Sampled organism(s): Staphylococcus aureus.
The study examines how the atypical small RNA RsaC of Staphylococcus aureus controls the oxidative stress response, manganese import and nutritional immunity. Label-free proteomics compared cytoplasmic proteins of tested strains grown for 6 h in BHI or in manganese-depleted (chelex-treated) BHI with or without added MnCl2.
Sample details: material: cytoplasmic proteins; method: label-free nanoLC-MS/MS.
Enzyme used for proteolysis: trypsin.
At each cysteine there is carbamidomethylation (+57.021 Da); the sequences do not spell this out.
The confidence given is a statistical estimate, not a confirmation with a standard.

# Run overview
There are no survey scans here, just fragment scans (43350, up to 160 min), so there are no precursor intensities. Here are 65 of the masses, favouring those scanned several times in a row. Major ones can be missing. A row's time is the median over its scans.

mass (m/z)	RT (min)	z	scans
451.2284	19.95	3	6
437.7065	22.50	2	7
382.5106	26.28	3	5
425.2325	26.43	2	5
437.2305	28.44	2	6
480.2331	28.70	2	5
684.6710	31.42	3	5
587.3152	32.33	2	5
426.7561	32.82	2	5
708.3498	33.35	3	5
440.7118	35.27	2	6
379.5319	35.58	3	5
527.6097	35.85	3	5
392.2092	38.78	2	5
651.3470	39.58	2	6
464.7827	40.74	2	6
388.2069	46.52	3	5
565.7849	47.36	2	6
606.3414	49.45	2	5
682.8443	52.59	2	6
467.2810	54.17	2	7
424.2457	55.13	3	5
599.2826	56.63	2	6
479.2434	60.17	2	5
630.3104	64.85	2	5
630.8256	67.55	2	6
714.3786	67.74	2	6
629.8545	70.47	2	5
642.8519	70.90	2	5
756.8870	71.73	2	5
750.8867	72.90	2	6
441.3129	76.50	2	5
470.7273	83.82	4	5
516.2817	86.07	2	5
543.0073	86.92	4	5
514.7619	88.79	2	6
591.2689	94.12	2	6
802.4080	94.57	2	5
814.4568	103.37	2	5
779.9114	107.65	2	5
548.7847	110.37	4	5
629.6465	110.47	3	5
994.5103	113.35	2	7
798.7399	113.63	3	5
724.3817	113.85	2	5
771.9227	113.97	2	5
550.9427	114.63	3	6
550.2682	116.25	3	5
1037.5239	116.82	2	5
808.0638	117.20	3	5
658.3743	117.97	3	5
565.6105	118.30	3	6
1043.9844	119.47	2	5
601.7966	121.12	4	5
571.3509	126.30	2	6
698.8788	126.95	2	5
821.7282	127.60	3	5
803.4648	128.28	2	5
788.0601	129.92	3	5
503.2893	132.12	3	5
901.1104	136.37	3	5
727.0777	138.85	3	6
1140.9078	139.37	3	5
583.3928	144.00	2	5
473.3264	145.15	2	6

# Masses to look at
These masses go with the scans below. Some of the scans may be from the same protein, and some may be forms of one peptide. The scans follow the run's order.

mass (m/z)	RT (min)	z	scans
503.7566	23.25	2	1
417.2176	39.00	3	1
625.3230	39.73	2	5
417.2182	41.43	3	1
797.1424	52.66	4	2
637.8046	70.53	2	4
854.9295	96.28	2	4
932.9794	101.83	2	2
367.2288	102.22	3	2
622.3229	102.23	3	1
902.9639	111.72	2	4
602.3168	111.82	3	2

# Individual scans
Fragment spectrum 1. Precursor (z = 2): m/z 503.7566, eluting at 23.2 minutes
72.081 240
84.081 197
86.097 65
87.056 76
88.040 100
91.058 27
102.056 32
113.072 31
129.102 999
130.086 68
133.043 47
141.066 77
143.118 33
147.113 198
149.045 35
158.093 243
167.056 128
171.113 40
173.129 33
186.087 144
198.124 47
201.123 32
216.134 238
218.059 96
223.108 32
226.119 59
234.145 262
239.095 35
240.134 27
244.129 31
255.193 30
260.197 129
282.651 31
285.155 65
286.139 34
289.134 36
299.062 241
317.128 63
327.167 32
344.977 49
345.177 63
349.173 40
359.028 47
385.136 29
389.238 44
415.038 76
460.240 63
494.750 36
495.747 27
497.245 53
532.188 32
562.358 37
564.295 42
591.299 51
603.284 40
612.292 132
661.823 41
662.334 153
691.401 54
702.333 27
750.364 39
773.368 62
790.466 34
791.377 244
Matches:
- SKEASDEIK (prob. 0.99)
Explained peaks:
72.081 240 n/a
84.081 197 imm(K-NH3)
86.097 65 imm(L/I)
87.056 76 n/a
88.040 100 imm(D)
91.058 27 n/a
102.056 32 imm(E)
113.072 31 n/a
129.102 999 y1-H2O+
130.086 68 y1-NH3+
133.043 47 n/a
141.066 77 n/a
143.118 33 n/a
147.113 198 y1+
149.045 35 n/a
158.093 243 n/a
167.056 128 n/a
171.113 40 n/a
173.129 33 n/a
186.087 144 n/a
198.124 47 b2-H2O+
201.123 32 n/a
216.134 238 b2+
218.059 96 n/a
223.108 32 n/a
226.119 59 n/a
234.145 262 n/a
239.095 35 n/a
240.134 27 n/a
244.129 31 n/a
255.193 30 n/a
260.197 129 y2+
282.651 31 n/a
285.155 65 n/a
286.139 34 n/a
289.134 36 n/a
299.062 241 n/a
317.128 63 n/a
327.167 32 b3-H2O+
344.977 49 n/a
345.177 63 b3+
349.173 40 n/a
359.028 47 n/a
385.136 29 n/a
389.238 44 y3+
415.038 76 n/a
460.240 63 y8++
494.750 36 precursor-H2O++
495.747 27 n/a
497.245 53 n/a
532.188 32 n/a
562.358 37 n/a
564.295 42 n/a
591.299 51 y5+
603.284 40 n/a
612.292 132 n/a
661.823 41 n/a
662.334 153 y6+
691.401 54 n/a
702.333 27 n/a
750.364 39 n/a
773.368 62 y7-H2O+
790.466 34 n/a
791.377 244 y7+
Probable second peptide in the scan: NAVTEDKADSKDSK/3 at m/z 503.25, with b2+ 186.087, y2+ 234.145, b3+ 285.155, y3+ 349.173, y5+ 564.295, y7+ 750.364

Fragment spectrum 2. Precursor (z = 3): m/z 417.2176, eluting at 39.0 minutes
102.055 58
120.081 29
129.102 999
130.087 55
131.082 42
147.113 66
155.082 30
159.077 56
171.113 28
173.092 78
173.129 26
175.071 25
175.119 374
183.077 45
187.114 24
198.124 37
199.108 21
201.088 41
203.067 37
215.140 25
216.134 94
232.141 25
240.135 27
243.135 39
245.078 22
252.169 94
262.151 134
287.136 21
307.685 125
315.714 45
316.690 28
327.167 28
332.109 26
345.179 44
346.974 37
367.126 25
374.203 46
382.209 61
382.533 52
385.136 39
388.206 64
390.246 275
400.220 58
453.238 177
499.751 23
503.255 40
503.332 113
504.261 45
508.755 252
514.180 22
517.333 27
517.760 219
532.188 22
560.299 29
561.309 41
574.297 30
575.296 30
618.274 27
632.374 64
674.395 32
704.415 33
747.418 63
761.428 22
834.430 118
Relative to scan 1, the neutral mass is about 243.13 Da heavier. The peaks in common include scan 1's b2+ and b3+. Moved by the same mass: scan 1's y1+ to 390.246 (y3+ here), y2+ to 503.332 (y4+ here), y3+ to 632.374 (y5+ here), y5+ to 834.430 (y7+ here).
Matches:
- SKEASDEIKSR (prob. 0.99)
Explained peaks:
102.055 58 imm(E)
120.081 29 n/a
129.102 999 n/a
130.087 55 n/a
131.082 42 AS-CO internal
147.113 66 n/a
155.082 30 n/a
159.077 56 AS internal
171.113 28 n/a
173.092 78 b3++
173.129 26 n/a
175.071 25 SD-CO internal
175.119 374 y1+
183.077 45 EA-H2O internal
187.114 24 y3-NH3++
198.124 37 b2-H2O+
199.108 21 b2-NH3+
201.088 41 EA internal
203.067 37 SD internal
215.140 25 EI-CO internal
216.134 94 b2+
232.141 25 n/a
240.135 27 n/a
243.135 39 EI internal
245.078 22 DE internal
252.169 94 y4++
262.151 134 y2+
287.136 21 n/a
307.685 125 y5-H2O++
315.714 45 n/a
316.690 28 y5++
327.167 28 b3-H2O+
332.109 26 SDE internal
345.179 44 b3+
346.974 37 n/a
367.126 25 n/a
374.203 46 y6++
382.209 61 n/a
382.533 52 n/a
385.136 39 n/a
388.206 64 y10+++
390.246 275 y3+
400.220 58 n/a
453.238 177 y8++
499.751 23 n/a
503.255 40 n/a
503.332 113 y4+
504.261 45 n/a
508.755 252 y9-H2O++
514.180 22 n/a
517.333 27 n/a
517.760 219 y9++
532.188 22 n/a
560.299 29 n/a
561.309 41 n/a
574.297 30 n/a
575.296 30 n/a
618.274 27 b6+
632.374 64 y5+
674.395 32 n/a
704.415 33 n/a
747.418 63 n/a
761.428 22 n/a
834.430 118 y7+

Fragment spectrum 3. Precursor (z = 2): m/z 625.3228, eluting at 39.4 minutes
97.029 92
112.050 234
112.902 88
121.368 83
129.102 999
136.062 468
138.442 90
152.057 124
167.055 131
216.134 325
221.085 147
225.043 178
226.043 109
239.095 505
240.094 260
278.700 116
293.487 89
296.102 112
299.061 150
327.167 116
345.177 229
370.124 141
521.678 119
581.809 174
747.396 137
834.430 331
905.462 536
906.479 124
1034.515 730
Same neutral mass as scan 2, at another charge and at about the same time. Recurring here: scan 2's b2+, b3+ and y7+.
Matches:
- SKEASDEIKSR (prob. 0.99)
Explained peaks:
97.029 92 n/a
112.050 234 n/a
112.902 88 n/a
121.368 83 n/a
129.102 999 n/a
136.062 468 n/a
138.442 90 n/a
152.057 124 n/a
167.055 131 n/a
216.134 325 b2+
221.085 147 n/a
225.043 178 n/a
226.043 109 n/a
239.095 505 n/a
240.094 260 n/a
278.700 116 n/a
293.487 89 n/a
296.102 112 n/a
299.061 150 n/a
327.167 116 b3-H2O+
345.177 229 b3+
370.124 141 n/a
521.678 119 n/a
581.809 174 y10++
747.396 137 y6+
834.430 331 y7+
905.462 536 y8+
906.479 124 n/a
1034.515 730 y9+

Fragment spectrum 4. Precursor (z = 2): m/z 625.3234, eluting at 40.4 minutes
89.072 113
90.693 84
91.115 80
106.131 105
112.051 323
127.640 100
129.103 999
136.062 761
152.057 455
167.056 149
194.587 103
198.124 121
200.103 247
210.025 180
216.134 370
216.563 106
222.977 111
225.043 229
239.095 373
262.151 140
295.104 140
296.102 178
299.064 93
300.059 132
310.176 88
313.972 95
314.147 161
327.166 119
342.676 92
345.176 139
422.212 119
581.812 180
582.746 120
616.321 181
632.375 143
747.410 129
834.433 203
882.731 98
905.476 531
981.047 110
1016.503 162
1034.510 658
Same precursor as scan 3. Shared peaks include scan 3's b2+, b3+, y6+, y7+, y8+, y9+ and y10++.
Matches:
- SKEASDEIKSR (prob. 0.99)
Explained peaks:
89.072 113 n/a
90.693 84 n/a
91.115 80 n/a
106.131 105 n/a
112.051 323 n/a
127.640 100 n/a
129.103 999 n/a
136.062 761 n/a
152.057 455 n/a
167.056 149 n/a
194.587 103 n/a
198.124 121 b2-H2O+
200.103 247 n/a
210.025 180 n/a
216.134 370 b2+
216.563 106 n/a
222.977 111 n/a
225.043 229 n/a
239.095 373 n/a
262.151 140 y2+
295.104 140 n/a
296.102 178 n/a
299.064 93 n/a
300.059 132 n/a
310.176 88 n/a
313.972 95 n/a
314.147 161 n/a
327.166 119 b3-H2O+
342.676 92 n/a
345.176 139 b3+
422.212 119 n/a
581.812 180 y10++
582.746 120 n/a
616.321 181 precursor-H2O++
632.375 143 y5+
747.410 129 y6+
834.433 203 y7+
882.731 98 n/a
905.476 531 y8+
981.047 110 n/a
1016.503 162 y9-H2O+
1034.510 658 y9+

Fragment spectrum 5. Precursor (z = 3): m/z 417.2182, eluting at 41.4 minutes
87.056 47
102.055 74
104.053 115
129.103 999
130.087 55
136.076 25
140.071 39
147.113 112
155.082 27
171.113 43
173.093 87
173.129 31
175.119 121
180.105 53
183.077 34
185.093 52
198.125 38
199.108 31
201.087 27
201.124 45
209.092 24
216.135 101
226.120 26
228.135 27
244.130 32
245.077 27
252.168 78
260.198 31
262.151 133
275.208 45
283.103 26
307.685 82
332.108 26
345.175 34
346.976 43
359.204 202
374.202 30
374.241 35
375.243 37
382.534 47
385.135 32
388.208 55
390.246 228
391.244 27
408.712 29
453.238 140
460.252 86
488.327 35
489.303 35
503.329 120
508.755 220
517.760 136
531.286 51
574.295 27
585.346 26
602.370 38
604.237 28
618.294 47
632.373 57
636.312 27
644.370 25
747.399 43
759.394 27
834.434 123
Same neutral mass as scan 4, at another charge. Recurring here: that scan's b2+, b3+, y2+, y5+, y6+ and y7+.
Matches:
- SKEASDEIKSR (prob. 0.99)
Explained peaks:
87.056 47 n/a
102.055 74 imm(E)
104.053 115 n/a
129.103 999 n/a
130.087 55 n/a
136.076 25 n/a
140.071 39 n/a
147.113 112 n/a
155.082 27 n/a
171.113 43 n/a
173.093 87 b3++
173.129 31 n/a
175.119 121 y1+
180.105 53 n/a
183.077 34 n/a
185.093 52 n/a
198.125 38 b2-H2O+
199.108 31 b2-NH3+
201.087 27 n/a
201.124 45 n/a
209.092 24 n/a
216.135 101 b2+
226.120 26 n/a
228.135 27 n/a
244.130 32 n/a
245.077 27 n/a
252.168 78 y4++
260.198 31 n/a
262.151 133 y2+
275.208 45 n/a
283.103 26 n/a
307.685 82 y5-H2O++
332.108 26 SDE internal
345.175 34 b3+
346.976 43 n/a
359.204 202 n/a
374.202 30 y6++
374.241 35 n/a
375.243 37 n/a
382.534 47 n/a
385.135 32 n/a
388.208 55 y10+++
390.246 228 y3+
391.244 27 n/a
408.712 29 y7-H2O++
453.238 140 y8++
460.252 86 n/a
488.327 35 n/a
489.303 35 n/a
503.329 120 y4+
508.755 220 y9-H2O++
517.760 136 y9++
531.286 51 n/a
574.295 27 n/a
585.346 26 n/a
602.370 38 n/a
604.237 28 n/a
618.294 47 n/a
632.373 57 y5+
636.312 27 n/a
644.370 25 n/a
747.399 43 y6+
759.394 27 n/a
834.434 123 y7+

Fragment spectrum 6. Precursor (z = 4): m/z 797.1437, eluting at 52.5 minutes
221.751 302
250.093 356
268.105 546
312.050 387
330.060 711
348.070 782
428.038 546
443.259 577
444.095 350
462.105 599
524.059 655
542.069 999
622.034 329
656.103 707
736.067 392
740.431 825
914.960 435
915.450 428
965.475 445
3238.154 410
Matches: not identified

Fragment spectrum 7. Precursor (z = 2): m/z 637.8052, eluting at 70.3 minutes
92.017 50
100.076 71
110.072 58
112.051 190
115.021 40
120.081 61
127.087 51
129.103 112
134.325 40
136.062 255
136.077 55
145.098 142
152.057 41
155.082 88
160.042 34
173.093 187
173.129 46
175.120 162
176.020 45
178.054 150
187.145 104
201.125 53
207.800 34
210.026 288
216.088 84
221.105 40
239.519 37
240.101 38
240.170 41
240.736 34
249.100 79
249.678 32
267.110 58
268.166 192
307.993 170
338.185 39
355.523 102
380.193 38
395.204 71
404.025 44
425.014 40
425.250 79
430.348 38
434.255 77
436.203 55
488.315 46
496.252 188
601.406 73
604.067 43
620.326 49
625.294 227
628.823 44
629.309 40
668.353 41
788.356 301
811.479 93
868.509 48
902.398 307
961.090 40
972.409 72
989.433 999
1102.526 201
Matches:
- ATISNYETGYR (prob. 0.99)
Explained peaks:
92.017 50 n/a
100.076 71 n/a
110.072 58 n/a
112.051 190 n/a
115.021 40 n/a
120.081 61 n/a
127.087 51 n/a
129.103 112 n/a
134.325 40 n/a
136.062 255 n/a
136.077 55 imm(Y)
145.098 142 a2+
152.057 41 n/a
155.082 88 b2-H2O+
160.042 34 n/a
173.093 187 b2+
173.129 46 IS-CO internal
175.120 162 y1+
176.020 45 n/a
178.054 150 n/a
187.145 104 n/a
201.125 53 IS internal
207.800 34 n/a
210.026 288 n/a
216.088 84 n/a
221.105 40 n/a
239.519 37 n/a
240.101 38 n/a
240.170 41 n/a
240.736 34 n/a
249.100 79 n/a
249.678 32 n/a
267.110 58 n/a
268.166 192 b3-H2O+
307.993 170 n/a
338.185 39 y2+
355.523 102 n/a
380.193 38 n/a
395.204 71 y3+
404.025 44 n/a
425.014 40 n/a
425.250 79 n/a
430.348 38 n/a
434.255 77 n/a
436.203 55 n/a
488.315 46 n/a
496.252 188 y4+
601.406 73 n/a
604.067 43 n/a
620.326 49 n/a
625.294 227 y5+
628.823 44 n/a
629.309 40 n/a
668.353 41 n/a
788.356 301 y6+
811.479 93 n/a
868.509 48 n/a
902.398 307 y7+
961.090 40 n/a
972.409 72 y8-NH3+
989.433 999 y8+
1102.526 201 y9+

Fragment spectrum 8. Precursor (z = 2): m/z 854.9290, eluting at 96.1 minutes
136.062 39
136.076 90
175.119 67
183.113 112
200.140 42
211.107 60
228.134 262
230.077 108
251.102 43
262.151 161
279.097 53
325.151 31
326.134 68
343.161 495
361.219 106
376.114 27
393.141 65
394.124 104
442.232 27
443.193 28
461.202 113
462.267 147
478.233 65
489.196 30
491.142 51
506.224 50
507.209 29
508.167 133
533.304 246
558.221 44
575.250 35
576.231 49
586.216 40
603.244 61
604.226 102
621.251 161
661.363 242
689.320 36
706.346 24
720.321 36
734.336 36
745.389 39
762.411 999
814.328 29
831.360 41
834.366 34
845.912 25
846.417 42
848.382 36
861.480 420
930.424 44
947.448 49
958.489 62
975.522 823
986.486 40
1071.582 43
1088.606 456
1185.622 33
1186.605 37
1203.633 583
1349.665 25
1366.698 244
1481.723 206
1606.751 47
Matches:
- LNDYDLNVTQATVSR (prob. 0.99)
Explained peaks:
136.062 39 n/a
136.076 90 imm(Y)
175.119 67 y1+
183.113 112 n/a
200.140 42 a2+
211.107 60 b2-NH3+
228.134 262 b2+
230.077 108 ND internal
251.102 43 DY-CO internal
262.151 161 y2+
279.097 53 DY internal
325.151 31 b3-H2O+
326.134 68 b3-NH3+
343.161 495 b3+
361.219 106 y3+
376.114 27 n/a
393.141 65 NDY internal
394.124 104 DYD internal
442.232 27 DLNV internal
443.193 28 n/a
461.202 113 n/a
462.267 147 y4+
478.233 65 a4+
489.196 30 b4-NH3+
491.142 51 n/a
506.224 50 b4+
507.209 29 DYDL internal
508.167 133 NDYD internal
533.304 246 y5+
558.221 44 n/a
575.250 35 n/a
576.231 49 n/a
586.216 40 n/a
603.244 61 b5-H2O+
604.226 102 b5-NH3+
621.251 161 b5+
661.363 242 y6+
689.320 36 n/a
706.346 24 a6+
720.321 36 n/a
734.336 36 b6+
745.389 39 y7-NH3+
762.411 999 y7+
814.328 29 n/a
831.360 41 n/a
834.366 34 n/a
845.912 25 n/a
846.417 42 precursor-NH3++
848.382 36 b7+
861.480 420 y8+
930.424 44 b8-NH3+
947.448 49 b8+
958.489 62 y9-NH3+
975.522 823 y9+
986.486 40 n/a
1071.582 43 y10-NH3+
1088.606 456 y10+
1185.622 33 y11-H2O+
1186.605 37 y11-NH3+
1203.633 583 y11+
1349.665 25 y12-NH3+
1366.698 244 y12+
1481.723 206 y13+
1606.751 47 n/a

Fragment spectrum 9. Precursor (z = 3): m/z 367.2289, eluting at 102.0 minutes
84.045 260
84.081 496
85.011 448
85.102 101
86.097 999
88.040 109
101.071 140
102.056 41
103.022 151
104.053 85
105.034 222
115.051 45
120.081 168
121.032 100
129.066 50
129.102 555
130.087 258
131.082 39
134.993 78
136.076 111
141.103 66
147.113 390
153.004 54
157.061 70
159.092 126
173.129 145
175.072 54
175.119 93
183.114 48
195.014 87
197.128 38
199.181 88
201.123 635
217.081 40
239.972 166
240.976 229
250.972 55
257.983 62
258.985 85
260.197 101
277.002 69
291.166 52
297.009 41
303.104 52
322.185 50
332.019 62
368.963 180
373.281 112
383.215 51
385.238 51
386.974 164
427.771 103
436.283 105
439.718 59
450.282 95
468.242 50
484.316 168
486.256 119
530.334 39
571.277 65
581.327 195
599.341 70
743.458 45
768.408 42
Matches:
- DIKELQLIK (prob. 0.99)
Explained peaks:
84.045 260 imm(E-H2O)
84.081 496 imm(K-NH3)
85.011 448 n/a
85.102 101 n/a
86.097 999 imm(L/I)
88.040 109 a1+
101.071 140 imm(Q)
102.056 41 imm(E)
103.022 151 n/a
104.053 85 n/a
105.034 222 n/a
115.051 45 n/a
120.081 168 n/a
121.032 100 n/a
129.066 50 n/a
129.102 555 y1-H2O+
130.087 258 y1-NH3+
131.082 39 n/a
134.993 78 n/a
136.076 111 n/a
141.103 66 n/a
147.113 390 y1+
153.004 54 n/a
157.061 70 n/a
159.092 126 n/a
173.129 145 n/a
175.072 54 n/a
175.119 93 n/a
183.114 48 n/a
195.014 87 n/a
197.128 38 n/a
199.181 88 n/a
201.123 635 a2+
217.081 40 n/a
239.972 166 n/a
240.976 229 n/a
250.972 55 n/a
257.983 62 n/a
258.985 85 n/a
260.197 101 y2+
277.002 69 n/a
291.166 52 b5-H2O++
297.009 41 n/a
303.104 52 n/a
322.185 50 n/a
332.019 62 n/a
368.963 180 n/a
373.281 112 y3+
383.215 51 n/a
385.238 51 n/a
386.974 164 n/a
427.771 103 y7-NH3++
436.283 105 y7++
439.718 59 n/a
450.282 95 n/a
468.242 50 b4-H2O+
484.316 168 y4-NH3+
486.256 119 b4+
530.334 39 n/a
571.277 65 n/a
581.327 195 b5-H2O+
599.341 70 b5+
743.458 45 n/a
768.408 42 n/a

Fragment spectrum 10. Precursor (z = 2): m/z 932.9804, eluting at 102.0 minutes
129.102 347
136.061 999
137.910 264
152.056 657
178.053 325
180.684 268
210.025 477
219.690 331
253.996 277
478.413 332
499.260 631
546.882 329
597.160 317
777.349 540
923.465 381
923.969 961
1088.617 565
Relative to scan 8, this peptide measures about 156.10 Da heavier. Recurring here: scan 8's y10+. Shifted by that mass: scan 8's b3+ to 499.260 (b4+ here), b5+ to 777.349 (b6+ here).
Matches:
- RLNDYDLNVTQATVSR (prob. 0.60)
Explained peaks:
129.102 347 n/a
136.061 999 n/a
137.910 264 n/a
152.056 657 n/a
178.053 325 n/a
180.684 268 n/a
210.025 477 n/a
219.690 331 n/a
253.996 277 n/a
478.413 332 n/a
499.260 631 b4+
546.882 329 n/a
597.160 317 n/a
777.349 540 b6+
923.465 381 n/a
923.969 961 precursor-H2O++
1088.617 565 y10+

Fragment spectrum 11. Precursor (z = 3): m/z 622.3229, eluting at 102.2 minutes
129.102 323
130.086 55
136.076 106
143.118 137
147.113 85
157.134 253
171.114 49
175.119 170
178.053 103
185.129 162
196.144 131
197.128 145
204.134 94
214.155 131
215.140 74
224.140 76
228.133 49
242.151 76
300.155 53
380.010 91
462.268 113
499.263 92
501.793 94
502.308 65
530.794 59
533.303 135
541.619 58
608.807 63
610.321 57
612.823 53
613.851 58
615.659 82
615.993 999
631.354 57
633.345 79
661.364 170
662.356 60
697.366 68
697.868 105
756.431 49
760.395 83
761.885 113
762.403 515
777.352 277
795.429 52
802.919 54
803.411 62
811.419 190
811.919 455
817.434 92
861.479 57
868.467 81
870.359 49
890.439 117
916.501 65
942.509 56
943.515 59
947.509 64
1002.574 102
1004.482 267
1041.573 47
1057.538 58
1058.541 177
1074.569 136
Compared with scan 8, this peptide measures about 156.10 Da heavier. The peaks in common include that scan's y1+, y4+, y5+, y6+, y7+ and y8+. Moved by the same mass: scan 8's b3+ to 499.263 (b4+ here), b5+ to 777.352 (b6+ here), b6+ to 890.439 (b7+ here), b7+ to 1004.482 (b8+ here).
Matches:
- RLNDYDLNVTQATVSR (prob. 0.99)
Explained peaks:
129.102 323 n/a
130.086 55 n/a
136.076 106 imm(Y)
143.118 137 n/a
147.113 85 n/a
157.134 253 n/a
171.114 49 n/a
175.119 170 y1+
178.053 103 n/a
185.129 162 n/a
196.144 131 n/a
197.128 145 n/a
204.134 94 n/a
214.155 131 n/a
215.140 74 n/a
224.140 76 n/a
228.133 49 n/a
242.151 76 n/a
300.155 53 n/a
380.010 91 n/a
462.268 113 y4+
499.263 92 b4+
501.793 94 n/a
502.308 65 n/a
530.794 59 n/a
533.303 135 y5+
541.619 58 n/a
608.807 63 n/a
610.321 57 n/a
612.823 53 n/a
613.851 58 n/a
615.659 82 n/a
615.993 999 n/a
631.354 57 n/a
633.345 79 n/a
661.364 170 y6+
662.356 60 n/a
697.366 68 n/a
697.868 105 n/a
756.431 49 n/a
760.395 83 n/a
761.885 113 n/a
762.403 515 y7+
777.352 277 b6+
795.429 52 n/a
802.919 54 n/a
803.411 62 n/a
811.419 190 n/a
811.919 455 n/a
817.434 92 n/a
861.479 57 y8+
868.467 81 n/a
870.359 49 n/a
890.439 117 b7+
916.501 65 n/a
942.509 56 n/a
943.515 59 n/a
947.509 64 n/a
1002.574 102 n/a
1004.482 267 b8+
1041.573 47 n/a
1057.538 58 n/a
1058.541 177 n/a
1074.569 136 n/a

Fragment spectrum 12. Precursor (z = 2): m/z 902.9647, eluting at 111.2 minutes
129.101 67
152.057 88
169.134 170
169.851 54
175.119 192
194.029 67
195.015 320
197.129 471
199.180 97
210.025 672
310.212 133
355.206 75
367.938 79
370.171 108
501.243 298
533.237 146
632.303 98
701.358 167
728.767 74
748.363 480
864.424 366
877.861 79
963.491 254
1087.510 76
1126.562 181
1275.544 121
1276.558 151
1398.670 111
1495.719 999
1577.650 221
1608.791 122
Matches:
- VPIPSGQYVYSLPNDR (prob. 0.99)
Explained peaks:
129.101 67 n/a
152.057 88 n/a
169.134 170 a2+
169.851 54 n/a
175.119 192 y1+
194.029 67 n/a
195.015 320 n/a
197.129 471 b2+
199.180 97 n/a
210.025 672 n/a
310.212 133 b3+
355.206 75 n/a
367.938 79 n/a
370.171 108 PSGQ internal
501.243 298 y4+
533.237 146 PSGQY internal
632.303 98 PSGQYV internal
701.358 167 y6+
728.767 74 n/a
748.363 480 y13++
864.424 366 y7+
877.861 79 n/a
963.491 254 y8+
1087.510 76 n/a
1126.562 181 y9+
1275.544 121 n/a
1276.558 151 n/a
1398.670 111 y12+
1495.719 999 y13+
1577.650 221 n/a
1608.791 122 y14+

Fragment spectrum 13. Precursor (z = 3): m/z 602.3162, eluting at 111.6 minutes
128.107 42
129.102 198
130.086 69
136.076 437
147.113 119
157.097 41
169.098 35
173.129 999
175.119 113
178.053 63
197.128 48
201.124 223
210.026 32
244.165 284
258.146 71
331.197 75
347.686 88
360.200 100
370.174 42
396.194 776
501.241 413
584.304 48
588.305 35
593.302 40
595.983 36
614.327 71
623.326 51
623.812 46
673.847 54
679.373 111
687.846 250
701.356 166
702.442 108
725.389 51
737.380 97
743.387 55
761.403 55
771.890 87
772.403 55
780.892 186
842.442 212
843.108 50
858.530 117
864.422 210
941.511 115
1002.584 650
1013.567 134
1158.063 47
The same neutral mass as scan 12, at another charge and at about the same time. Shared peaks include scan 12's b2+, y1+, y4+, y6+ and y7+.
Matches:
- VPIPSGQYVYSLPNDR (prob. 0.90)
Explained peaks:
128.107 42 n/a
129.102 198 n/a
130.086 69 n/a
136.076 437 imm(Y)
147.113 119 n/a
157.097 41 n/a
169.098 35 n/a
173.129 999 n/a
175.119 113 y1+
178.053 63 n/a
197.128 48 b2+
201.124 223 n/a
210.026 32 n/a
244.165 284 n/a
258.146 71 n/a
331.197 75 n/a
347.686 88 n/a
360.200 100 n/a
370.174 42 PSGQ internal
396.194 776 n/a
501.241 413 y4+
584.304 48 n/a
588.305 35 n/a
593.302 40 n/a
595.983 36 n/a
614.327 71 y5+
623.326 51 n/a
623.812 46 n/a
673.847 54 n/a
679.373 111 b7+
687.846 250 n/a
701.356 166 y6+
702.442 108 n/a
725.389 51 n/a
737.380 97 n/a
743.387 55 n/a
761.403 55 n/a
771.890 87 n/a
772.403 55 n/a
780.892 186 n/a
842.442 212 b8+
843.108 50 n/a
858.530 117 n/a
864.422 210 y7+
941.511 115 b9+
1002.584 650 n/a
1013.567 134 n/a
1158.063 47 n/a

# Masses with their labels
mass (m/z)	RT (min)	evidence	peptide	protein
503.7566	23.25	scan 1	SKEASDEIK	argR
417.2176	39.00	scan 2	SKEASDEIKSR	argR
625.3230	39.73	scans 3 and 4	SKEASDEIKSR	argR
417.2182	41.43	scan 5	SKEASDEIKSR	argR
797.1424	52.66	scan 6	unlabelled	-
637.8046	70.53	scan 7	ATISNYETGYR	Helix-turn-helix domain-containing protein (A0A6B5UE77)
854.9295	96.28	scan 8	LNDYDLNVTQATVSR	argR
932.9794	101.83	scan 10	RLNDYDLNVTQATVSR (uncertain)	argR, if the peptide is right
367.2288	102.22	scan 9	DIKELQLIK	argR
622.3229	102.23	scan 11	RLNDYDLNVTQATVSR	argR
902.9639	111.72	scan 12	VPIPSGQYVYSLPNDR	argR
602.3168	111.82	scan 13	VPIPSGQYVYSLPNDR	argR

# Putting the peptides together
- Scans 1, 2, 3, 4, 5, 8, 9, 11, 12 and 13: 6 peptides of Arginine repressor (argR, P63579). These scans cover residues 29-69 and 135-145 of its 150 residues. Scan 10 may belong here too.